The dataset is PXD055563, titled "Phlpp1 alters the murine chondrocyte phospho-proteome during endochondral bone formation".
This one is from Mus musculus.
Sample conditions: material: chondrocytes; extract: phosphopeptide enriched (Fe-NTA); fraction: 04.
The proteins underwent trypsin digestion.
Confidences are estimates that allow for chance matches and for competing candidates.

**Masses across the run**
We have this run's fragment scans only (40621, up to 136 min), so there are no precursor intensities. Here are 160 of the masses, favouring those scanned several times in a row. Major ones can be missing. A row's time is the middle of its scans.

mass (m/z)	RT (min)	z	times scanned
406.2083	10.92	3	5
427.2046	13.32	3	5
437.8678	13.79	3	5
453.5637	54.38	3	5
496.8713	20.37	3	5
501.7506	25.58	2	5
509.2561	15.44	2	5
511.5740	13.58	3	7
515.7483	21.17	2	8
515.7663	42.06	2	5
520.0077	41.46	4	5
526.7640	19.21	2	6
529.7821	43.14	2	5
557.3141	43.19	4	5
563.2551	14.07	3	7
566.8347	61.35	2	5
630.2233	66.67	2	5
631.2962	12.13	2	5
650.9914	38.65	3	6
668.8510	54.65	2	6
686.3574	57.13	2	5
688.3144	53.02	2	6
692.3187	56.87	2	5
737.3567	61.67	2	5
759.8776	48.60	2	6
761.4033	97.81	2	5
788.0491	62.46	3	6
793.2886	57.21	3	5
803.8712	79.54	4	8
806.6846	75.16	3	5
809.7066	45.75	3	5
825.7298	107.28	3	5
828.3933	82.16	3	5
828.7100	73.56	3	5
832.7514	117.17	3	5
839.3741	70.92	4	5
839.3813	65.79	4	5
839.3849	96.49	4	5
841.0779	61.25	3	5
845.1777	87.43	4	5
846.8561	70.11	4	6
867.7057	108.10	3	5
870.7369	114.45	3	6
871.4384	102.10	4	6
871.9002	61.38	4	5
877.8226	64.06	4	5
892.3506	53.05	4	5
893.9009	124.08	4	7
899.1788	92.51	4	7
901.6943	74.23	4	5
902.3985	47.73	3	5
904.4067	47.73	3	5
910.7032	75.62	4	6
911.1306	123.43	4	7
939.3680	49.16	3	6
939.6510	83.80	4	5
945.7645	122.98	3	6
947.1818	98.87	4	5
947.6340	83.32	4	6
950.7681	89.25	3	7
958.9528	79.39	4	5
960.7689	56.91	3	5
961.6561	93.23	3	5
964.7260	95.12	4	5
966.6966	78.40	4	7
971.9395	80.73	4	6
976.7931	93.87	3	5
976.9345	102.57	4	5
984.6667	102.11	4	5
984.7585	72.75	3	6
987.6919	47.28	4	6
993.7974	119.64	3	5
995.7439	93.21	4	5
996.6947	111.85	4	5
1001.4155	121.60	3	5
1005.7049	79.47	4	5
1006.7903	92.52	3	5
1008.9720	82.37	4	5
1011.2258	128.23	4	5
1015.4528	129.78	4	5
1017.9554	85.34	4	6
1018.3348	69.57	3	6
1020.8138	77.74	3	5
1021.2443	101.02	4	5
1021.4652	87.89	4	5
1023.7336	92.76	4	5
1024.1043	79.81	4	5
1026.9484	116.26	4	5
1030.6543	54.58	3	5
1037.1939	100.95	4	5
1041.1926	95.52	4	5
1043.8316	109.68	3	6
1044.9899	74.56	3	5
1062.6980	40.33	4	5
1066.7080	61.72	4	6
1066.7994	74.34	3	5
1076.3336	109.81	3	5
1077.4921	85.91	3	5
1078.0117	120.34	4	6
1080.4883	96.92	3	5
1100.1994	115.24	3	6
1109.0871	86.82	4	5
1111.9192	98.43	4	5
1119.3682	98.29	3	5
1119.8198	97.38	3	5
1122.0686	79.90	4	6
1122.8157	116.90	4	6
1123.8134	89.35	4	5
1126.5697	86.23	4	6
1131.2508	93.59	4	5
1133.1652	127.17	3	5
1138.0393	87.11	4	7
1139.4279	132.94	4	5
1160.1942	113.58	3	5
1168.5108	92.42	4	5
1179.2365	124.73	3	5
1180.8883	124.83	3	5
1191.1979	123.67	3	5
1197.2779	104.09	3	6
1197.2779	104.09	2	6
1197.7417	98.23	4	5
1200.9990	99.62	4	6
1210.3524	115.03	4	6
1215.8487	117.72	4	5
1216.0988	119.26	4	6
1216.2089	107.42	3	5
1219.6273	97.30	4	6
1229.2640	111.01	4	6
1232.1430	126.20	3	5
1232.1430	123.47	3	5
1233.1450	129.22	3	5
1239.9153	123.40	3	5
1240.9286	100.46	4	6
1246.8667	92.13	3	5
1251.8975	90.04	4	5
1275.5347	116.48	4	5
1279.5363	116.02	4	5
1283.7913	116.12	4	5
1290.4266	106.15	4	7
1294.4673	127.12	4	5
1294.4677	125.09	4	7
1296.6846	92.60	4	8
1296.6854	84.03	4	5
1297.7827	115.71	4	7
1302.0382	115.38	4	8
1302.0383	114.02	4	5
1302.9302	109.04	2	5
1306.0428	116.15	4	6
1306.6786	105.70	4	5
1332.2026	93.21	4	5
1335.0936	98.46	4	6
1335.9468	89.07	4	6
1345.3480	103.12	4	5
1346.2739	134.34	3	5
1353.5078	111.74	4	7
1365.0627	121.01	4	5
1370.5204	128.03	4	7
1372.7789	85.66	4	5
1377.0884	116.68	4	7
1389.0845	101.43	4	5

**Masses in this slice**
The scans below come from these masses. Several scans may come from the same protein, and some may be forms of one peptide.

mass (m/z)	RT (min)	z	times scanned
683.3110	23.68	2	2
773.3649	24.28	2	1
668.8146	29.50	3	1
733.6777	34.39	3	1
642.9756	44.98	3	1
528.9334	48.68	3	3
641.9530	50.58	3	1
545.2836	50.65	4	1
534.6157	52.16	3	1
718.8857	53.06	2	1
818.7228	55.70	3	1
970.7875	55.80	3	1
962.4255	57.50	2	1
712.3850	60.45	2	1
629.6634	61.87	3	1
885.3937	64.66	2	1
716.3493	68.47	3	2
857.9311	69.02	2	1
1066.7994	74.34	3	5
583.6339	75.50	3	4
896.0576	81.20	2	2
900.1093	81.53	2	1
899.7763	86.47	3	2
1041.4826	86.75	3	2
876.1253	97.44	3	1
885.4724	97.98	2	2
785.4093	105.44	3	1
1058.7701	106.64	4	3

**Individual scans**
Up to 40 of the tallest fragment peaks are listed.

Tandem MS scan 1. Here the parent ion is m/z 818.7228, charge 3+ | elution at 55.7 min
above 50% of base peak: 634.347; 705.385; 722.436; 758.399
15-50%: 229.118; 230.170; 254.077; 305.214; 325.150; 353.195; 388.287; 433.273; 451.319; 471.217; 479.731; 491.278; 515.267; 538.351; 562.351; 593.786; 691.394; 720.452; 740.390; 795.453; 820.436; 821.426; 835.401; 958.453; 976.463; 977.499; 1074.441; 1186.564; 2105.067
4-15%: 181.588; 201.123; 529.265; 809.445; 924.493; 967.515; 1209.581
Possible sequences:
#1 [TMTpro]-QSNAS[Phospho]SDVEVEEK[TMTpro]ETN | 0.55
#2 [TMTpro]-QSNASS[Phospho]DVEVEEK[TMTpro]ETN | 0.30
Positional isomers that this scan does not fully resolve.
From: PC4 and SFRS1-interacting protein (Psip1, Q99JF8)
Assigned peaks (best match): 305.214 = intact tag | 433.273 = b_1 | 634.347 = b_3 | 691.394 = int. EEK[TMTpro] | 705.385 = b_4 | 795.453 = y_4 | 820.436 = int. EEK[TMTpro]E | 924.493 = y_5 | 976.463 = b_7-H3PO4 | 1074.441 = b_7

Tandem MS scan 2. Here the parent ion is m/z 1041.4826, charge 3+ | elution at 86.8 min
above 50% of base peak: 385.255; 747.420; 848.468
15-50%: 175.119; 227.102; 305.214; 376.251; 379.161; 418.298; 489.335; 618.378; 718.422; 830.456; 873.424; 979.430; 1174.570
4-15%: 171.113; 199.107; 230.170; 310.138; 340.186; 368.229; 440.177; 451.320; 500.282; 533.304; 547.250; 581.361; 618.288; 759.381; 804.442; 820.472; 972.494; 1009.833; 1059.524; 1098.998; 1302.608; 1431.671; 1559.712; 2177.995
Possible sequences:
#1 [TMTpro]-ALEETPPDS[Phospho]PAAEQENSVNC[Carbamidomethyl]VDPLR | 0.98
From: Terf1 (TRF1)-interacting nuclear factor 2 (Tinf2, A0A2I3BRL3)
Assigned peaks: 171.113 = int. TP-CO | 175.119 = y_1 | 199.107 = int. TP | 305.214 = intact tag | 310.138 = int. PPD | 368.229 = y_3-NH3 | 376.251 = b_1 | 385.255 = y_3 | 489.335 = b_2 | 500.282 = y_4 | 618.378 = b_3 | 747.420 = b_4 | 759.381 = y_6 | 820.472 = a_5 | 830.456 = b_5-H2O | 848.468 = b_5 | 873.424 = y_7 | 972.494 = y_8 | 1059.524 = y_9 | 1302.608 = y_11 | 1559.712 = y_13

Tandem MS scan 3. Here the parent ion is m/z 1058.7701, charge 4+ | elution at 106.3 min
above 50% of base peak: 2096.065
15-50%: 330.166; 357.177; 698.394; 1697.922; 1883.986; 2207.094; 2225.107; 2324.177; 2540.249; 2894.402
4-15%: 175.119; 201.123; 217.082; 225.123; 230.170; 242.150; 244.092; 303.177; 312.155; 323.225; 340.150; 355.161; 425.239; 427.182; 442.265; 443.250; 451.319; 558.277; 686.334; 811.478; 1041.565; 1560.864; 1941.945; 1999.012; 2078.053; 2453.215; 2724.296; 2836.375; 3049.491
Possible sequences:
#1 [TMTpro]-LQDIS[Phospho]ELLATGVGLSDSEVEPDGEHNTTELPQAVAGR | 0.40
#2 [TMTpro]-LQDISELLATGVGLSDSEVEPDGEHNT[Phospho]TELPQAVAGR | 0.05
Positional isomers that this scan does not fully resolve.
From: Suppressor of SWI4 1 homolog (Ppan, Q91YU8), if the peptide is right
Assigned peaks (best match): 175.119 = y_1 | 303.177 = y_3 | 698.394 = y_7 | 811.478 = y_8 | 1041.565 = y_10 | 3049.491 = y_30

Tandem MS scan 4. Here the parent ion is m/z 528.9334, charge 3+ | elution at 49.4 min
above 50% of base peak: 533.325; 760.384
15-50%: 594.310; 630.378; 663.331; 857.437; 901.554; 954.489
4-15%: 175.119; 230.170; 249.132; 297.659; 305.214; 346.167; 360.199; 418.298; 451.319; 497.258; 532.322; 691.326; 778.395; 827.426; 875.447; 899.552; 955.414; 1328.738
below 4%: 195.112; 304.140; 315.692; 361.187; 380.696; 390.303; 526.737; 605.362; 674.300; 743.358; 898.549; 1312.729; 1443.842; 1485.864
Possible sequences:
#1 [TMTpro]-LDPPPS[Phospho]PHANR | 0.99
From: Arf-GAP with GTPase, ANK repeat and PH domain-containing protein 1 (Agap1, E9Q3K3)
Assigned peaks: 175.119 = y_1 | 195.112 = int. PP | 249.132 = y_4++ | 297.659 = y_5++ | 305.214 = intact tag | 360.199 = y_3 | 380.696 = y_7-H3PO4++ | 390.303 = a_1 | 418.298 = b_1 | 497.258 = y_4 | 526.737 = y_9++ | 533.325 = b_2 | 594.310 = y_5 | 630.378 = b_3 | 663.331 = y_6-H3PO4 | 760.384 = y_7-H3PO4 | 857.437 = y_8-H3PO4 | 954.489 = y_9-H3PO4 | 955.414 = y_8

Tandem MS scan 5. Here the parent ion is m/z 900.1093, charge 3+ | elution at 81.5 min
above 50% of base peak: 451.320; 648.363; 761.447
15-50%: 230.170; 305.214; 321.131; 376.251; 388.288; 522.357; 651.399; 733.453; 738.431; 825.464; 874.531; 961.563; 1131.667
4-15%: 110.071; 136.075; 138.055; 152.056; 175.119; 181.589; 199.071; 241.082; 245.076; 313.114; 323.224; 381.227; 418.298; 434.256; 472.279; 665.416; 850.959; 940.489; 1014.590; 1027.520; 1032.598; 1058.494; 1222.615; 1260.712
Possible sequences:
#1 [TMTpro]-ASQGLISAVENS[Phospho]ESDSSEAK[TMTpro] isolated at M+1 | 0.90
#2 [TMTpro]-ASQGLISAVENSES[Phospho]DSSEAK[TMTpro] isolated at M+1 | 0.05
Positional isomers that this scan does not fully resolve.
From: Telomere-associated protein RIF1 (Rif1, Q6PR54)
Assigned peaks (best match): 305.214 = intact tag | 376.251 = b_1 | 451.320 = y_1 | 522.357 = y_2 | 648.363 = b_4 | 651.399 = y_3 | 733.453 = a_5 | 738.431 = y_4 | 761.447 = b_5 | 825.464 = y_5 | 874.531 = b_6 | 940.489 = y_6 | 961.563 = b_7 | 1014.590 = b_8-H2O | 1027.520 = y_7 | 1032.598 = b_8 | 1131.667 = b_9 | 1260.712 = b_10

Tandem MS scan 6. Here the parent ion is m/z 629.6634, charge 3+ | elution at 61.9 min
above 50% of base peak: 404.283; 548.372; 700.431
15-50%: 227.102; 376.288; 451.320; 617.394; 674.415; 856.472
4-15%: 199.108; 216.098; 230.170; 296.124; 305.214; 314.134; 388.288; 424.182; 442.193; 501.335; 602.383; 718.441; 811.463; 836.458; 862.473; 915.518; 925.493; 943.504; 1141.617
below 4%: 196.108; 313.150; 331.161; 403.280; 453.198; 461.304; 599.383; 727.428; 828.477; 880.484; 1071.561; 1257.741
Possible sequences:
#1 [TMTpro]-VPEPESQTS[Phospho]PK[TMTpro] | 0.95
From: PAN2-PAN3 deadenylation complex catalytic subunit Pan2 (Pan2, Q8BGF7)
Assigned peaks: 199.108 = int. PE-CO | 216.098 = int. SQ | 227.102 = int. PE | 296.124 = int. PES-H2O | 305.214 = intact tag | 314.134 = int. PES | 376.288 = a_1 | 404.283 = b_1 | 442.193 = int. PESQ | 451.320 = y_1 | 453.198 = int. PEPE | 501.335 = b_2 | 548.372 = y_2 | 602.383 = a_3 | 617.394 = y_3-H3PO4 | 718.441 = y_4-H3PO4 | 727.428 = b_4 | 828.477 = a_5 | 856.472 = b_5 | 925.493 = b_6-H2O | 943.504 = b_6 | 1071.561 = b_7

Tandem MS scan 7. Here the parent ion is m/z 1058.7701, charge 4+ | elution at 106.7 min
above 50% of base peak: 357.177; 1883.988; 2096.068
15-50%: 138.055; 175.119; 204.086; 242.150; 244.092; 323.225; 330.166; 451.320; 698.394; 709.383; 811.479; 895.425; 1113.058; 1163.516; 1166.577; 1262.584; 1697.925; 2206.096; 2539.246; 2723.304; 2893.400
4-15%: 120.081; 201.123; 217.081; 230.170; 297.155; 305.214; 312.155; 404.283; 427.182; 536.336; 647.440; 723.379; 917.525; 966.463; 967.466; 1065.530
Possible sequences:
#1 [TMTpro]-LQDIS[Phospho]ELLATGVGLSDSEVEPDGEHNTTELPQAVAGR | 0.40
#2 [TMTpro]-LQDISELLATGVGLSDSEVEPDGEHNT[Phospho]TELPQAVAGR | 0.05
#3 [TMTpro]-LQDISELLATGVGLSDSEVEPDGEHNTT[Phospho]ELPQAVAGR | 0.05
Positional isomers that this scan does not fully resolve.
From: Suppressor of SWI4 1 homolog (Ppan, Q91YU8), if the peptide is right
Assigned peaks (best match): 175.119 = y_1 | 305.214 = intact tag | 698.394 = y_7 | 811.479 = y_8 | 1166.577 = b_7-NH3

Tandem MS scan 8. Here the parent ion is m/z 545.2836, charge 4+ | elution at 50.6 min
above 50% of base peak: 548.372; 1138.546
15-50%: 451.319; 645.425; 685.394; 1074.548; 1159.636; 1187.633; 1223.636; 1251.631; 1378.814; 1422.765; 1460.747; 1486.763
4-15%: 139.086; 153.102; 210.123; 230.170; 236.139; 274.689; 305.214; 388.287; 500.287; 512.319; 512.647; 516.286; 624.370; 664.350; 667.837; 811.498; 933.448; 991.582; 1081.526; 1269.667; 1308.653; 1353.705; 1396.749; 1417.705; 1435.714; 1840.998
Possible sequences:
#1 [TMTpro]-RQEM[Oxidation]ESGITT[Phospho]PPK[TMTpro] | 0.60
#2 [TMTpro]-RQEM[Oxidation]ESGIT[Phospho]TPPK[TMTpro] | 0.35
Positional isomers that this scan does not fully resolve.
From: Neurofibromin (Nf1, Q04690)
Assigned peaks (best match): 274.689 = y_2++ | 305.214 = intact tag | 451.319 = y_1 | 548.372 = y_2 | 645.425 = y_3 | 667.837 = b_9-H2O++ | 1074.548 = b_7-CH4SO | 1081.526 = b_6 | 1138.546 = b_7 | 1187.633 = b_8-CH4SO | 1223.636 = a_8 | 1251.631 = b_8 | 1435.714 = b_10-H3PO4

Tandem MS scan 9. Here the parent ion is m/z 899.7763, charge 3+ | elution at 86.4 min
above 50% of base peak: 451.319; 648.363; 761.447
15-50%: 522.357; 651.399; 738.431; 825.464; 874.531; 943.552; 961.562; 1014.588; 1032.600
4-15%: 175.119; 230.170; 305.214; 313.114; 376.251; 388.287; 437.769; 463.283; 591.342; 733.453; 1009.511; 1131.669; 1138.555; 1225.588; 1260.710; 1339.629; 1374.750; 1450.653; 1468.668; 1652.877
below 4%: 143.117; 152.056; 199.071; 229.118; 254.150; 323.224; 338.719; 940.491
Possible sequences:
#1 [TMTpro]-ASQGLISAVENSES[Phospho]DSSEAK[TMTpro] | 0.85
#2 [TMTpro]-ASQGLISAVENS[Phospho]ESDSSEAK[TMTpro] | 0.10
Positional isomers that this scan does not fully resolve.
From: Telomere-associated protein RIF1 (Rif1, Q6PR54)
Assigned peaks (best match): 229.118 = int. VE | 305.214 = intact tag | 376.251 = b_1 | 451.319 = y_1 | 463.283 = b_2 | 522.357 = y_2 | 591.342 = b_3 | 648.363 = b_4 | 651.399 = y_3 | 733.453 = a_5 | 738.431 = y_4 | 761.447 = b_5 | 825.464 = y_5 | 874.531 = b_6 | 940.491 = y_6 | 943.552 = b_7-H2O | 961.562 = b_7 | 1009.511 = y_7-H3PO4 | 1014.588 = b_8-H2O | 1032.600 = b_8 | 1131.669 = b_9 | 1138.555 = y_8-H3PO4 | 1225.588 = y_9-H3PO4 | 1260.710 = b_10 | 1339.629 = y_10-H3PO4 | 1374.750 = b_11 | 1468.668 = y_11-H3PO4

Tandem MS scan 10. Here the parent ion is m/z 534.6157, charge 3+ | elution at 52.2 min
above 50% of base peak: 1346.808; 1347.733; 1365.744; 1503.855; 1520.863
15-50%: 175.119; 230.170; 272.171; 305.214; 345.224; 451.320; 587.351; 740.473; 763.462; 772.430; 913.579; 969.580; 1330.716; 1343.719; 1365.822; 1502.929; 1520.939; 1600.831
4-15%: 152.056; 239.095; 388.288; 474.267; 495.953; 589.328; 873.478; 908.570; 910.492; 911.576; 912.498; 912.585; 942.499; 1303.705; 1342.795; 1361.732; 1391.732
Possible sequences:
#1 [TMTpro]-TRS[Phospho]TGQLELGR | 0.75
#2 [TMTpro]-T[Phospho]RSTGQLELGR | 0.10
#3 [TMTpro]-TRST[Phospho]GQLELGR | 0.05
Positional isomers that this scan does not fully resolve.
From: Arf-GAP with GTPase, ANK repeat and PH domain-containing protein 1 (Agap1, E9Q3K3)
Assigned peaks (best match): 175.119 = y_1 | 305.214 = intact tag | 345.224 = y_3 | 474.267 = y_4 | 587.351 = y_5 | 772.430 = y_7 | 873.478 = y_8 | 942.499 = y_9-H3PO4

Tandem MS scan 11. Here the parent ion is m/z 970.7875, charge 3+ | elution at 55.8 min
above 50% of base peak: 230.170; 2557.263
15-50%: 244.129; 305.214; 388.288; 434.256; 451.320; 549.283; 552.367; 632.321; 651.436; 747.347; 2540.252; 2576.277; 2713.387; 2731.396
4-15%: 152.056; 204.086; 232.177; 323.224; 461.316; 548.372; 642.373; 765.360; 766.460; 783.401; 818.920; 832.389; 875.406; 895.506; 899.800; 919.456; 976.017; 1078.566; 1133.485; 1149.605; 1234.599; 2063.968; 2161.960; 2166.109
Possible sequences:
#1 [TMTpro]-EDT[Phospho]DQEEK[TMTpro]AS[Phospho]NEDVTK[TMTpro] | 0.99
From: PC4 and SFRS1-interacting protein (Psip1, Q99JF8)
Assigned peaks: 305.214 = intact tag | 434.256 = b_1 | 451.320 = y_1 | 549.283 = b_2 | 552.367 = y_2 | 632.321 = b_3-H3PO4 | 651.436 = y_3 | 747.347 = b_4-H3PO4 | 766.460 = y_4 | 783.401 = b_8-H3PO4++ | 818.920 = b_9-H3PO4++ | 832.389 = b_8++ | 875.406 = b_5-H3PO4 | 895.506 = y_5 | 1078.566 = y_7-H3PO4 | 1133.485 = b_7-H3PO4 | 1149.605 = y_8-H3PO4

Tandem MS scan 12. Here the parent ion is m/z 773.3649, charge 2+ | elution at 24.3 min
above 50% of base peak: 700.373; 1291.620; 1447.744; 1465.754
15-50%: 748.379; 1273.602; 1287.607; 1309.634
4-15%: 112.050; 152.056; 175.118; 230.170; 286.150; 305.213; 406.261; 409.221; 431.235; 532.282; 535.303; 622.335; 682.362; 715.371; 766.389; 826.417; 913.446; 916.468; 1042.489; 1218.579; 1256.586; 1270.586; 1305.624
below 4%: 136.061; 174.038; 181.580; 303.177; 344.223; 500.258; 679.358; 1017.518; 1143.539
Possible sequences:
#1 [TMTpro]-TESGS[Phospho]PATQQR | 0.99
From: Centrosomal protein of 162 kDa (Cep162, Q6ZQ06)
Assigned peaks: 175.118 = y_1 | 286.150 = y_2-NH3 | 303.177 = y_2 | 305.213 = intact tag | 406.261 = b_1 | 431.235 = y_3 | 532.282 = y_4 | 535.303 = b_2 | 622.335 = b_3 | 679.358 = b_4 | 682.362 = y_6-H2O | 700.373 = y_6 | 748.379 = b_5-H3PO4 | 826.417 = y_8-H3PO4 | 913.446 = y_9-H3PO4 | 916.468 = b_7-H3PO4 | 1017.518 = b_8-H3PO4 | 1042.489 = y_10-H3PO4

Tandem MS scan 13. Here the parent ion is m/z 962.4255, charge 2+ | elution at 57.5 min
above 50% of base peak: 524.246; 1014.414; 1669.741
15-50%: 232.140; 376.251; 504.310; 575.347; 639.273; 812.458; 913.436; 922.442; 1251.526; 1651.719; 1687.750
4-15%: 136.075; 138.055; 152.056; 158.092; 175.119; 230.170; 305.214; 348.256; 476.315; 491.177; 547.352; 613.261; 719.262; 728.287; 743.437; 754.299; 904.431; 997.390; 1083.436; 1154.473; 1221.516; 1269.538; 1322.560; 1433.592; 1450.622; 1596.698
Possible sequences:
#1 [TMTpro]-AQAPASPY[Phospho]N[Deamidated]DYEGR | 0.75
From: Retinoic acid-induced protein 3 (Gprc5a, Q8BHL4), if the peptide is right
Assigned peaks: 136.075 = immonium Y | 158.092 = y_1-NH3 | 175.119 = y_1 | 232.140 = y_2 | 305.214 = intact tag | 348.256 = a_1 | 376.251 = b_1 | 476.315 = a_2 | 504.310 = b_2 | 524.246 = y_4 | 547.352 = a_3 | 575.347 = b_3 | 639.273 = y_5 | 743.437 = b_5 | 754.299 = y_6 | 812.458 = b_6-H2O | 913.436 = prec-H3PO4++

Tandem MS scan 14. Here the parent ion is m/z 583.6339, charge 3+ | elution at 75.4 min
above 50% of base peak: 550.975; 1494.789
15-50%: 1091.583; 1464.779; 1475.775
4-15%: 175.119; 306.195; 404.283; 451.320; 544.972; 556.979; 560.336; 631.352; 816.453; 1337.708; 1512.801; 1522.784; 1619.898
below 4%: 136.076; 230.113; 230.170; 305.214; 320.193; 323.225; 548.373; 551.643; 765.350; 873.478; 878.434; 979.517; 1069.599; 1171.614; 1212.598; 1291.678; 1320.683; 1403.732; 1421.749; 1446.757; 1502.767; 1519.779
Possible sequences: no confident match

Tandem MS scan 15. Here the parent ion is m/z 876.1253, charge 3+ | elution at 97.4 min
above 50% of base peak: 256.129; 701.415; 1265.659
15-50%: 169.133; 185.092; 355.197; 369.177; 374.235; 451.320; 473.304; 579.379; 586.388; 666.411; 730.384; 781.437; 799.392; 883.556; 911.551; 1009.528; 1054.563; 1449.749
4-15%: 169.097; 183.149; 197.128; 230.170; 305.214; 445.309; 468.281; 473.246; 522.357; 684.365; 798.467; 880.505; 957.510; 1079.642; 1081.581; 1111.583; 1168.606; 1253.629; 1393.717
Possible sequences:
#1 [TMTpro]-S[Phospho]VIDPIPAPVGDSNVDSGAK[TMTpro] | 0.99
From: Serine/threonine-protein kinase PAK 2 (Pak2, Q8CIN4)
Assigned peaks: 169.097 = int. PA | 169.133 = int. PV-CO | 197.128 = int. PV | 305.214 = intact tag | 369.177 = int. PVGD | 451.320 = y_1 | 473.304 = b_2-H3PO4 | 522.357 = y_2 | 579.379 = y_3 | 586.388 = b_3-H3PO4 | 666.411 = y_4 | 684.365 = b_3 | 701.415 = b_4-H3PO4 | 781.437 = y_5 | 798.467 = b_5-H3PO4 | 799.392 = b_4 | 880.505 = y_6 | 911.551 = b_6-H3PO4 | 1009.528 = b_6 | 1079.642 = b_8-H3PO4 | 1081.581 = y_8 | 1253.629 = y_10 | 1449.749 = y_12

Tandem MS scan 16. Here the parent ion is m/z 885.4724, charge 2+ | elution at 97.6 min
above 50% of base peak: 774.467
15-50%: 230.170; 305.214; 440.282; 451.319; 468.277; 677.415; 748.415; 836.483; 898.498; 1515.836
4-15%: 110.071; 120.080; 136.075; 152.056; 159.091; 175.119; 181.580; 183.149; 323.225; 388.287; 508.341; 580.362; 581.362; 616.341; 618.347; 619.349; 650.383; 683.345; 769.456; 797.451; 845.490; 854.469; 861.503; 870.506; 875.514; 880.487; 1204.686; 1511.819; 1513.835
Possible sequences:
#1 [TMTpro]-YLS[Phospho]FTPPEK[TMTpro] | 0.98
From: Serine/threonine-protein kinase PAK 2 (Pak2, Q8CIN4)
Assigned peaks: 120.080 = immonium F | 136.075 = immonium Y | 305.214 = intact tag | 440.282 = a_1 | 451.319 = y_1 | 468.277 = b_1 | 580.362 = y_2 | 581.362 = b_2 | 650.383 = b_3-H3PO4 | 677.415 = y_3 | 774.467 = y_4 | 797.451 = b_4-H3PO4 | 836.483 = prec-H3PO4++ | 875.514 = y_5 | 898.498 = b_5-H3PO4 | 1204.686 = y_8-H3PO4

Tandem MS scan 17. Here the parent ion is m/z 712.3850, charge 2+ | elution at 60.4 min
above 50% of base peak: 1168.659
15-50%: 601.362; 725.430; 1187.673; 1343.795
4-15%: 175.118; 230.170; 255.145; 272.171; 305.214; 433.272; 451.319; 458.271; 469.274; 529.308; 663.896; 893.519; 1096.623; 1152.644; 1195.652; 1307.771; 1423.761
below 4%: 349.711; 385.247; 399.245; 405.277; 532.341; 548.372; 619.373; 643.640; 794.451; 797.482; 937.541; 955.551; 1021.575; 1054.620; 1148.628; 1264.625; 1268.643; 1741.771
Possible sequences:
#1 [TMTpro]-QVS[Phospho]PVASVPR | 0.99
From: RIKEN cDNA 2900026A02 gene (2900026A02Rik, A0A1B0GR85)
Assigned peaks: 175.118 = y_1 | 255.145 = y_2-NH3 | 272.171 = y_2 | 305.214 = intact tag | 405.277 = a_1 | 433.272 = b_1 | 458.271 = y_4 | 529.308 = y_5 | 532.341 = b_2 | 601.362 = b_3-H3PO4 | 725.430 = y_7 | 794.451 = y_8-H3PO4 | 797.482 = b_5-H3PO4 | 893.519 = y_9-H3PO4 | 955.551 = b_7-H3PO4 | 1054.620 = b_8-H3PO4 | 1423.761 = prec

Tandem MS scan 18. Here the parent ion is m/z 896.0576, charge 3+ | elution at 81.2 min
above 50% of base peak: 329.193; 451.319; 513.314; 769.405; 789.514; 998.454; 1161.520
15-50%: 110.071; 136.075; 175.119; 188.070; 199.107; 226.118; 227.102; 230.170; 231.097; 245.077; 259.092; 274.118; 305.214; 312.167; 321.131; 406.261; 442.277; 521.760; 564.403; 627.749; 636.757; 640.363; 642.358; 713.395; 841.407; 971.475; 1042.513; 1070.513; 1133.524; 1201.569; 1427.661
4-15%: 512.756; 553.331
Possible sequences:
#1 [TMTpro]-TFSEC[Carbamidomethyl]S[Phospho]YPETEEEAEALPGR | 0.99
From: DENN domain-containing protein 2B (Dennd2b, Q924W7)
Assigned peaks: 136.075 = immonium Y | 175.119 = y_1 | 199.107 = int. PE-CO | 227.102 = int. PE | 231.097 = int. ET | 259.092 = int. EE | 305.214 = intact tag | 312.167 = y_3-NH3 | 329.193 = y_3 | 406.261 = b_1 | 442.277 = y_4 | 513.314 = y_5 | 553.331 = b_2 | 640.363 = b_3 | 642.358 = y_6 | 713.395 = y_7 | 769.405 = b_4 | 971.475 = y_9 | 998.454 = b_6-H3PO4 | 1161.520 = b_7-H3PO4 | 1201.569 = y_11 | 1427.661 = y_13

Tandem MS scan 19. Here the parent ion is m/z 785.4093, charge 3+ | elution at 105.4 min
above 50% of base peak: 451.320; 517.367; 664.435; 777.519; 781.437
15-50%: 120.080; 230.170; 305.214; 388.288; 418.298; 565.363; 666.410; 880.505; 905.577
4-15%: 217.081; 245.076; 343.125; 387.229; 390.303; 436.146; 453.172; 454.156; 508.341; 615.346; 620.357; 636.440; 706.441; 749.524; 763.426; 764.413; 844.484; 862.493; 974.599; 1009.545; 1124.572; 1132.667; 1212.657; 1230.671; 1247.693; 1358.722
Possible sequences:
#1 [TMTpro]-LVFLQS[Phospho]GTDEVDTNK[TMTpro] | 0.80
#2 [TMTpro]-LVFLQSGT[Phospho]DEVDTNK[TMTpro] | 0.20
Positional isomers that this scan does not fully resolve.
From: MAP7 domain-containing protein 3 (Map7d3, A2AEY4)
Assigned peaks (best match): 120.080 = immonium F | 217.081 = int. TD | 245.076 = int. DE | 305.214 = intact tag | 390.303 = a_1 | 418.298 = b_1 | 451.320 = y_1 | 517.367 = b_2 | 565.363 = y_2 | 636.440 = a_3 | 664.435 = b_3 | 666.410 = y_3 | 749.524 = a_4 | 763.426 = y_4-H2O | 764.413 = y_4-NH3 | 777.519 = b_4 | 781.437 = y_4 | 862.493 = y_5-H2O | 880.505 = y_5 | 905.577 = b_5 | 974.599 = b_6-H3PO4 | 1009.545 = y_6 | 1124.572 = y_7 | 1132.667 = b_8-H3PO4 | 1247.693 = b_9-H3PO4

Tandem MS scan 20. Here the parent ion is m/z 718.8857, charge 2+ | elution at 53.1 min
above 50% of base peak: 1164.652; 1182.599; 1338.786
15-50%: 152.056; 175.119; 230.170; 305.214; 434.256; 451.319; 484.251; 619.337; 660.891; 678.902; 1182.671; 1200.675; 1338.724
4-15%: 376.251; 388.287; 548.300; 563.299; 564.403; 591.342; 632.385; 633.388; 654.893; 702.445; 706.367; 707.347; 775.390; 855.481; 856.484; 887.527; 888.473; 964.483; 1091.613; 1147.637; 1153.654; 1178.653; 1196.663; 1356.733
Possible sequences:
#1 [TMTpro]-EGGASS[Phospho]LK[TMTpro] | 0.85
#2 [TMTpro]-EGGAS[Phospho]SLK[TMTpro] | 0.05
Positional isomers that this scan does not fully resolve.
From: Interferon regulatory factor 3 (Irf3, P70671)
Assigned peaks (best match): 305.214 = intact tag | 434.256 = b_1 | 451.319 = y_1 | 548.300 = b_3 | 564.403 = y_2 | 591.342 = a_4 | 619.337 = b_4 | 706.367 = b_5 | 775.390 = b_6-H3PO4 | 888.473 = b_7-H3PO4

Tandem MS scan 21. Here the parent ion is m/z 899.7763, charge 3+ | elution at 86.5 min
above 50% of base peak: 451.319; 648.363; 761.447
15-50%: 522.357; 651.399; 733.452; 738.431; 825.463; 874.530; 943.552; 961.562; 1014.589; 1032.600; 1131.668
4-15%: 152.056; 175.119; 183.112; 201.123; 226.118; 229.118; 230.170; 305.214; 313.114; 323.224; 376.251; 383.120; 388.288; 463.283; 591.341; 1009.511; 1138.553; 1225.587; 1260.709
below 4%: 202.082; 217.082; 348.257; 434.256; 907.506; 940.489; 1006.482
The same precursor as scan 9 and at about the same time. Recurring here: scan 9's b_9, b_10, y_1, y_2, y_3, y_4, y_5 and y_6.
Possible sequences:
#1 [TMTpro]-ASQGLISAVENSES[Phospho]DSSEAK[TMTpro] | 0.85
#2 [TMTpro]-ASQGLISAVENS[Phospho]ESDSSEAK[TMTpro] | 0.15
Positional isomers that this scan does not fully resolve.
From: Telomere-associated protein RIF1 (Rif1, Q6PR54)
Assigned peaks (best match): 183.112 = int. IS-H2O | 201.123 = int. IS | 202.082 = int. NS | 217.082 = int. SE | 229.118 = int. VE | 305.214 = intact tag | 348.257 = a_1 | 376.251 = b_1 | 451.319 = y_1 | 463.283 = b_2 | 522.357 = y_2 | 591.341 = b_3 | 648.363 = b_4 | 651.399 = y_3 | 733.452 = a_5 | 738.431 = y_4 | 761.447 = b_5 | 825.463 = y_5 | 874.530 = b_6 | 940.489 = y_6 | 943.552 = b_7-H2O | 961.562 = b_7 | 1009.511 = y_7-H3PO4 | 1014.589 = b_8-H2O | 1032.600 = b_8 | 1131.668 = b_9 | 1138.553 = y_8-H3PO4 | 1225.587 = y_9-H3PO4 | 1260.709 = b_10

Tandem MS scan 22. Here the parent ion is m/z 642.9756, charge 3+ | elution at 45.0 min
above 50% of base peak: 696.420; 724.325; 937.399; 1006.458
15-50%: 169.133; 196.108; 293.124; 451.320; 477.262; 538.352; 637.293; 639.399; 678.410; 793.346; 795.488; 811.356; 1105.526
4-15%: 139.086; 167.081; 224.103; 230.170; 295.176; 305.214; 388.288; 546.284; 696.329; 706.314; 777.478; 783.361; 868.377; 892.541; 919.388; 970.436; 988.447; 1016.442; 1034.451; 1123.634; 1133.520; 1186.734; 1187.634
Possible sequences:
#1 [TMTpro]-GDC[Carbamidomethyl]SSGS[Phospho]PVGTSK[TMTpro] | 0.99
From: Histone-lysine N-methyltransferase, H3 lysine-36 specific (Nsd1, O88491)
Assigned peaks: 305.214 = intact tag | 451.320 = y_1 | 477.262 = b_2 | 538.352 = y_2 | 637.293 = b_3 | 639.399 = y_3 | 678.410 = y_4-H2O | 696.329 = a_4 | 696.420 = y_4 | 706.314 = b_4-H2O | 724.325 = b_4 | 777.478 = y_5-H2O | 783.361 = a_5 | 793.346 = b_5-H2O | 795.488 = y_5 | 811.356 = b_5 | 868.377 = b_6 | 892.541 = y_6 | 937.399 = b_7-H3PO4 | 1034.451 = b_8-H3PO4 | 1133.520 = b_9-H3PO4

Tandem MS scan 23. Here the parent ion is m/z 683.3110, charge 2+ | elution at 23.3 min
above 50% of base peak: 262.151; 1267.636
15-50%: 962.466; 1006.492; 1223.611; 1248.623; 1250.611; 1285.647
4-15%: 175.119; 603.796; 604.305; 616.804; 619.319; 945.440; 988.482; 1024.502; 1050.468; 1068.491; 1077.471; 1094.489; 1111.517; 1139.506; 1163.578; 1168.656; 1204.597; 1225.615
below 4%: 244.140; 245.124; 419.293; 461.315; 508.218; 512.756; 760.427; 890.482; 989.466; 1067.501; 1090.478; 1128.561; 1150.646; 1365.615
Possible sequences:
#1 [TMTpro]-RETS[Phospho]MDSR | 0.70
#2 [TMTpro]-RET[Phospho]SMDSR | 0.25
Positional isomers that this scan does not fully resolve.
From: PC4 and SFRS1-interacting protein (Psip1, Q99JF8)
Assigned peaks (best match): 175.119 = y_1 | 244.140 = y_2-H2O | 245.124 = y_2-NH3 | 262.151 = y_2 | 461.315 = b_1 | 508.218 = y_4 | 760.427 = b_4-H3PO4 | 1006.492 = b_6-H3PO4 | 1365.615 = prec

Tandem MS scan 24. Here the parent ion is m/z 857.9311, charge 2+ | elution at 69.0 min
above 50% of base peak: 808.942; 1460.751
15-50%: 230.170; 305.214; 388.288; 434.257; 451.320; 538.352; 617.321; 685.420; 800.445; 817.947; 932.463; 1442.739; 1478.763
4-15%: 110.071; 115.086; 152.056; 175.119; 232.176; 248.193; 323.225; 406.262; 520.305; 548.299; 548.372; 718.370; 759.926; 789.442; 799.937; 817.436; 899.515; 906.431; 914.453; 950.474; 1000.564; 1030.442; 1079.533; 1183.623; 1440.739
Possible sequences:
#1 [TMTpro]-ENS[Phospho]TVDFSK[TMTpro] | 0.95
From: Sodium bicarbonate cotransporter 3 (Slc4a7, Q8BTY2) (or a close relative)
Assigned peaks: 305.214 = intact tag | 406.262 = a_1 | 434.257 = b_1 | 451.320 = y_1 | 520.305 = a_2 | 538.352 = y_2 | 548.299 = b_2 | 617.321 = b_3-H3PO4 | 685.420 = y_3 | 718.370 = b_4-H3PO4 | 800.445 = y_4 | 808.942 = prec-H3PO4++ | 817.436 = b_5-H3PO4 | 899.515 = y_5 | 932.463 = b_6-H3PO4 | 1000.564 = y_6 | 1030.442 = b_6 | 1079.533 = b_7-H3PO4 | 1183.623 = y_8-H3PO4

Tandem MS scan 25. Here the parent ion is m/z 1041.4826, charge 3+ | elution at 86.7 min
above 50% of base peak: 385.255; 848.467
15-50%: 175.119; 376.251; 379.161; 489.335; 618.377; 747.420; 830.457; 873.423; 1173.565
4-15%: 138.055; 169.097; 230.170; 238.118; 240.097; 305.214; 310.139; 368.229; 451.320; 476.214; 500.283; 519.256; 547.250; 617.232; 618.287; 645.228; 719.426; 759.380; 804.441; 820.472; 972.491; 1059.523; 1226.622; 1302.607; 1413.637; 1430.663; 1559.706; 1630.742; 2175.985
The same precursor as scan 2 and at about the same time. The peaks in common include scan 2's y_3, y_4, y_6, y_7, y_8, y_9, y_11 and y_13.
Possible sequences:
#1 [TMTpro]-ALEETPPDS[Phospho]PAAEQENSVNC[Carbamidomethyl]VDPLR | 0.99
From: Terf1 (TRF1)-interacting nuclear factor 2 (Tinf2, A0A2I3BRL3)
Assigned peaks: 169.097 = int. PA | 175.119 = y_1 | 305.214 = intact tag | 310.139 = int. PPD | 368.229 = y_3-NH3 | 376.251 = b_1 | 385.255 = y_3 | 489.335 = b_2 | 500.283 = y_4 | 618.377 = b_3 | 645.228 = int. PPDS[Phospho]PA | 719.426 = a_4 | 747.420 = b_4 | 759.380 = y_6 | 820.472 = a_5 | 830.457 = b_5-H2O | 848.467 = b_5 | 873.423 = y_7 | 972.491 = y_8 | 1059.523 = y_9 | 1173.565 = y_10 | 1226.622 = b_9-H3PO4 | 1302.607 = y_11 | 1413.637 = y_12-NH3 | 1430.663 = y_12 | 1559.706 = y_13 | 1630.742 = y_14

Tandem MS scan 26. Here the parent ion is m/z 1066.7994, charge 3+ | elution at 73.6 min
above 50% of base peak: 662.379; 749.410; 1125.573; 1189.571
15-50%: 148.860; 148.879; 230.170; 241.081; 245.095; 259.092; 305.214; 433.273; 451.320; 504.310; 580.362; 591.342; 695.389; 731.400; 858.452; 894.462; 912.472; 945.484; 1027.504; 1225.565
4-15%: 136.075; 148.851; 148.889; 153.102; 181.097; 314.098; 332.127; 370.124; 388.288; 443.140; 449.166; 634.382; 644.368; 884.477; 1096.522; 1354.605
Possible sequences:
#1 [TMTpro]-QASASYDS[Phospho]EEEEEGLPM[Oxidation]SYDEK[TMTpro] | 0.99
From: Bromodomain-containing protein 3 (Brd3, Q8K2F0)
Assigned peaks: 136.075 = immonium Y | 241.081 = int. EE-H2O | 245.095 = int. PM[Oxidation] | 259.092 = int. EE | 305.214 = intact tag | 332.127 = int. PM[Oxidation]S | 433.273 = b_1 | 451.320 = y_1 | 504.310 = b_2 | 580.362 = y_2 | 591.342 = b_3 | 634.382 = a_4 | 644.368 = b_4-H2O | 662.379 = b_4 | 695.389 = y_3 | 731.400 = b_5-H2O | 749.410 = b_5 | 858.452 = y_4 | 884.477 = a_6 | 894.462 = b_6-H2O | 912.472 = b_6 | 945.484 = y_5 | 1027.504 = b_7 | 1096.522 = b_8-H3PO4 | 1125.573 = y_7-CH4SO | 1189.571 = y_7 | 1225.565 = b_9-H3PO4 | 1354.605 = b_10-H3PO4

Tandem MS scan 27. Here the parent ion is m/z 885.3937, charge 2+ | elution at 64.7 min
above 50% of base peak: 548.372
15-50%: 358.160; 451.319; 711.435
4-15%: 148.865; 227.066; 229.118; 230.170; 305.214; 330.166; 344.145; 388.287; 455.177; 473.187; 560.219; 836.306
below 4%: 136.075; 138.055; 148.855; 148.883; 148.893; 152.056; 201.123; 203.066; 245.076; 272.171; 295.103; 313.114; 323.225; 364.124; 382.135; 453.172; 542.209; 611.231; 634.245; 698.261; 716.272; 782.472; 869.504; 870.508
Possible sequences:
#1 [Acetyl]-SDLDSS[Phospho]SSSAYPK[TMTpro] | 0.35
#2 [Acetyl]-SDLDSSS[Phospho]SSAYPK[TMTpro] | 0.35
#3 [Acetyl]-SDLDSSSS[Phospho]SAYPK[TMTpro] | 0.20
Positional isomers that this scan does not fully resolve.
From: ATP-dependent 6-phosphofructokinase, platelet type (Pfkp, Q9WUA3)
Assigned peaks (best match): 136.075 = immonium Y | 201.123 = int. DL-CO | 203.066 = int. DS | 227.066 = b_2-H2O | 229.118 = int. DL | 245.076 = b_2 | 305.214 = intact tag | 330.166 = a_3 | 344.145 = int. DLD | 358.160 = b_3 | 451.319 = y_1 | 455.177 = b_4-H2O | 473.187 = b_4 | 542.209 = b_5-H2O | 548.372 = y_2 | 560.219 = b_5 | 711.435 = y_3 | 716.272 = b_7-H3PO4 | 782.472 = y_4 | 869.504 = y_5

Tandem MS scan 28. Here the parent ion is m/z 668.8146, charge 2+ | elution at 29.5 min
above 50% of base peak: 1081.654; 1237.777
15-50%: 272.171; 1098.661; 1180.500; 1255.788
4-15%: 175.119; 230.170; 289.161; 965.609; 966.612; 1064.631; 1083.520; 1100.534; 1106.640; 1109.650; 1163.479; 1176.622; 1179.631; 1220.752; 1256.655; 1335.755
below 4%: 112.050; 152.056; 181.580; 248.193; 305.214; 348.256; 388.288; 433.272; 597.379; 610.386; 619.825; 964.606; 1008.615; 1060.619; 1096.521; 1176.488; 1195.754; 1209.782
Possible sequences:
#1 [TMTpro]-QSY[Phospho]GVENR | 0.60
#2 [TMTpro]-QS[Phospho]YGVENR | 0.30
Positional isomers that this scan does not fully resolve.
From: Retinoic acid-induced protein 3 (Gprc5a, Q8BHL4)
Assigned peaks (best match): 175.119 = y_1 | 289.161 = y_2 | 305.214 = intact tag | 433.272 = b_1 | 619.825 = prec-H3PO4++

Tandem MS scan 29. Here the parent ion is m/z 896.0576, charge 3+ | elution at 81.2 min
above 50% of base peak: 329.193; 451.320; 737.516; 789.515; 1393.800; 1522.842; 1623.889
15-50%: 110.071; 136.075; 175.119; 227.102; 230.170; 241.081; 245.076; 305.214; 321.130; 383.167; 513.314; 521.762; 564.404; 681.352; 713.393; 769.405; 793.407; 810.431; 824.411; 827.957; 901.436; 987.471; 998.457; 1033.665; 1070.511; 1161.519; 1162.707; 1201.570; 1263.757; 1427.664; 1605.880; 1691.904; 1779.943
Same precursor as scan 18 and at about the same time. The peaks in common include that scan's b_4, y_1, y_3, y_5, y_7, y_11 and y_13.
Possible sequences:
#1 [TMTpro]-TFSEC[Carbamidomethyl]S[Phospho]YPETEEEAEALPGR | 0.85
From: DENN domain-containing protein 2B (Dennd2b, Q924W7)
Assigned peaks: 136.075 = immonium Y | 175.119 = y_1 | 305.214 = intact tag | 329.193 = y_3 | 513.314 = y_5 | 713.393 = y_7 | 769.405 = b_4 | 998.457 = b_6-H3PO4 | 1161.519 = b_7-H3PO4 | 1201.570 = y_11 | 1427.664 = y_13

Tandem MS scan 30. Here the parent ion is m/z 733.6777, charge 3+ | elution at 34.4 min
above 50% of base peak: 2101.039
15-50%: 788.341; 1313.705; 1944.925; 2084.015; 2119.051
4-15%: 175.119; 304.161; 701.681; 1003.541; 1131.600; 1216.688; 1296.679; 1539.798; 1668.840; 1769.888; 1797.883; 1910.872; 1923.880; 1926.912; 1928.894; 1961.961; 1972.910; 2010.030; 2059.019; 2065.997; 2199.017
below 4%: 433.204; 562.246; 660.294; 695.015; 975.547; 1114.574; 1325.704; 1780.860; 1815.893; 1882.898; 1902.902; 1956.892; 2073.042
Possible sequences:
#1 [TMTpro]-RRPC[Carbamidomethyl]EQIS[Phospho]PEEEER | 0.99
From: Fos-related antigen 1 (Fosl1, P48755)
Assigned peaks: 175.119 = y_1 | 304.161 = y_2 | 433.204 = y_3 | 562.246 = y_4 | 788.341 = y_6 | 975.547 = a_5 | 1003.541 = b_5 | 1114.574 = b_6-NH3 | 1131.600 = b_6 | 1313.705 = b_8-H3PO4 | 1539.798 = b_10-H3PO4 | 1668.840 = b_11-H3PO4 | 1797.883 = b_12-H3PO4 | 1926.912 = b_13-H3PO4 | 2199.017 = prec

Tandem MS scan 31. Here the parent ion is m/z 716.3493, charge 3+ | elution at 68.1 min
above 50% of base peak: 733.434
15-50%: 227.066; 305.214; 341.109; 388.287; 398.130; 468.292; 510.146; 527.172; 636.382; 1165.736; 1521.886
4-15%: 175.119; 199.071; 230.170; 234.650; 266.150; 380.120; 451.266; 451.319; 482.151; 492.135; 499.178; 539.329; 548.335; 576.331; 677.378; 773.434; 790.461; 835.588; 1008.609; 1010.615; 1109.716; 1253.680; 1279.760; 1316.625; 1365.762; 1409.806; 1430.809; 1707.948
Possible sequences:
#1 [Acetyl]-S[Phospho]DNGELEDK[TMTpro]PPAPPVR | 0.99
From: Serine/threonine-protein kinase PAK 2 (Pak2, Q8CIN4)
Assigned peaks: 175.119 = y_1 | 227.066 = b_2-H3PO4 | 234.650 = y_4++ | 266.150 = int. PPA | 305.214 = intact tag | 341.109 = b_3-H3PO4 | 398.130 = b_4-H3PO4 | 451.266 = y_4-NH3 | 468.292 = y_4 | 527.172 = b_5-H3PO4 | 539.329 = y_5 | 548.335 = int. DK[TMTpro] | 636.382 = y_6 | 677.378 = int. EDK[TMTpro] | 733.434 = y_7 | 790.461 = int. LEDK[TMTpro] | 1165.736 = y_8 | 1316.625 = b_9-H3PO4 | 1409.806 = y_10

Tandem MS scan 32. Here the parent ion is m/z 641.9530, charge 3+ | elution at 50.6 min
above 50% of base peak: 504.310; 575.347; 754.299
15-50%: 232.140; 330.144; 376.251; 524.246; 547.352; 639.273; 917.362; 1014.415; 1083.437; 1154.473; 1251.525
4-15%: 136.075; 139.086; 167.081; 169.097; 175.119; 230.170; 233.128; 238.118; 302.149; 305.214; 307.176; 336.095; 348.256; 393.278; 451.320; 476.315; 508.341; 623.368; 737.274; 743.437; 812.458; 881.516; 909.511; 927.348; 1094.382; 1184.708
Possible sequences:
#1 [TMTpro]-AQAPASPY[Phospho]N[Deamidated]DYEGR | 0.80
From: Retinoic acid-induced protein 3 (Gprc5a, Q8BHL4), if the peptide is right
Assigned peaks: 136.075 = immonium Y | 169.097 = int. AP | 175.119 = y_1 | 232.140 = y_2 | 305.214 = intact tag | 348.256 = a_1 | 376.251 = b_1 | 476.315 = a_2 | 504.310 = b_2 | 524.246 = y_4 | 547.352 = a_3 | 575.347 = b_3 | 639.273 = y_5 | 737.274 = y_6-NH3 | 743.437 = b_5 | 754.299 = y_6 | 812.458 = b_6-H2O | 909.511 = b_7-H2O | 1094.382 = y_8

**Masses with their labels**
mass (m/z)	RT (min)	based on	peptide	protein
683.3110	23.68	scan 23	[TMTpro]-RETS[Phospho]MDSR (site uncertain)	Psip1
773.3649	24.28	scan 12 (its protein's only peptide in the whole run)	[TMTpro]-TESGS[Phospho]PATQQR	Cep162 (rests on one peptide)
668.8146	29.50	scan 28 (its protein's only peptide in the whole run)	[TMTpro]-QSY[Phospho]GVENR (site uncertain)	Gprc5a (rests on one peptide)
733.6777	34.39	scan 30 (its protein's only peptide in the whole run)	[TMTpro]-RRPC[Carbamidomethyl]EQIS[Phospho]PEEEER	Fosl1 (rests on one peptide)
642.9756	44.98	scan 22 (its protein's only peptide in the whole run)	[TMTpro]-GDC[Carbamidomethyl]SSGS[Phospho]PVGTSK[TMTpro]	Nsd1 (rests on one peptide)
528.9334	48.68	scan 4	[TMTpro]-LDPPPS[Phospho]PHANR	Agap1
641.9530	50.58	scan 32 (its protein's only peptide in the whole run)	[TMTpro]-AQAPASPY[Phospho]N[Deamidated]DYEGR (uncertain)	Gprc5a, if the peptide is right (rests on one peptide)
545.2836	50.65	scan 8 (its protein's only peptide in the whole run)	[TMTpro]-RQEM[Oxidation]ESGITT[Phospho]PPK[TMTpro] (site uncertain)	Nf1 (rests on one peptide)
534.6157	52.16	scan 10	[TMTpro]-TRS[Phospho]TGQLELGR (site uncertain)	Agap1
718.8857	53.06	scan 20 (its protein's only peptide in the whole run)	[TMTpro]-EGGASS[Phospho]LK[TMTpro] (site uncertain)	Irf3 (rests on one peptide)
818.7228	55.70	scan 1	[TMTpro]-QSNAS[Phospho]SDVEVEEK[TMTpro]ETN (site uncertain)	Psip1
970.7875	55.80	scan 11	[TMTpro]-EDT[Phospho]DQEEK[TMTpro]AS[Phospho]NEDVTK[TMTpro]	Psip1
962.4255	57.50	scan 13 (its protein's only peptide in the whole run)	[TMTpro]-AQAPASPY[Phospho]N[Deamidated]DYEGR (uncertain)	Gprc5a, if the peptide is right (rests on one peptide)
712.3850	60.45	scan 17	[TMTpro]-QVS[Phospho]PVASVPR	RIKEN cDNA 2900026A02 gene (A0A1B0GR85)
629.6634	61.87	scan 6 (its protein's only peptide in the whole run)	[TMTpro]-VPEPESQTS[Phospho]PK[TMTpro]	Pan2 (rests on one peptide)
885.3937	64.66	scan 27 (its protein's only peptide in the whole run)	[Acetyl]-SDLDSS[Phospho]SSSAYPK[TMTpro] (site uncertain)	Pfkp (rests on one peptide)
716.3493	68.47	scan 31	[Acetyl]-S[Phospho]DNGELEDK[TMTpro]PPAPPVR	Pak2
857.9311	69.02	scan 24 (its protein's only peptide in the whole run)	[TMTpro]-ENS[Phospho]TVDFSK[TMTpro]	Slc4a7 (or a close relative) (rests on one peptide)
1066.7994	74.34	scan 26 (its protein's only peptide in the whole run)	[TMTpro]-QASASYDS[Phospho]EEEEEGLPM[Oxidation]SYDEK[TMTpro]	Brd3 (rests on one peptide)
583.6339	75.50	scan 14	unassigned	-
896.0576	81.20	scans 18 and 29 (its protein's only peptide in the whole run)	[TMTpro]-TFSEC[Carbamidomethyl]S[Phospho]YPETEEEAEALPGR	Dennd2b (rests on one peptide)
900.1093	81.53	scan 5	[TMTpro]-ASQGLISAVENS[Phospho]ESDSSEAK[TMTpro] isolated at M+1 (site uncertain)	Rif1
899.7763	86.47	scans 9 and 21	[TMTpro]-ASQGLISAVENSES[Phospho]DSSEAK[TMTpro] (site uncertain)	Rif1
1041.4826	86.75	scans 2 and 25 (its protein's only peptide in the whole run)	[TMTpro]-ALEETPPDS[Phospho]PAAEQENSVNC[Carbamidomethyl]VDPLR	Tinf2 (rests on one peptide)
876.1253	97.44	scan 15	[TMTpro]-S[Phospho]VIDPIPAPVGDSNVDSGAK[TMTpro]	Pak2
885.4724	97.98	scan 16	[TMTpro]-YLS[Phospho]FTPPEK[TMTpro]	Pak2
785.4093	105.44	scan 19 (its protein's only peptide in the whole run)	[TMTpro]-LVFLQS[Phospho]GTDEVDTNK[TMTpro] (site uncertain)	Map7d3 (rests on one peptide)
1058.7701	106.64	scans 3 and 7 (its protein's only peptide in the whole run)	[TMTpro]-LQDIS[Phospho]ELLATGVGLSDSEVEPDGEHNTTELPQAVAGR (only a guess)	Ppan, if the peptide is right (rests on one peptide)

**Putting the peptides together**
- Scans 1, 11 and 23: 3 peptides of PC4 and SFRS1-interacting protein (Psip1, Q99JF8). These scans cover residues 101-116, 120-135 and 342-349 of its 528 residues.
- Scans 4 and 10: 2 peptides of Arf-GAP with GTPase, ANK repeat and PH domain-containing protein 1 (Agap1, E9Q3K3). These scans cover residues 90-100 and 715-725 of its 1056 residues.
- Scans 15, 16 and 31: 3 peptides of Serine/threonine-protein kinase PAK 2 (Pak2, Q8CIN4). These scans cover residues 2-17, 139-147 and 197-216 of its 524 residues.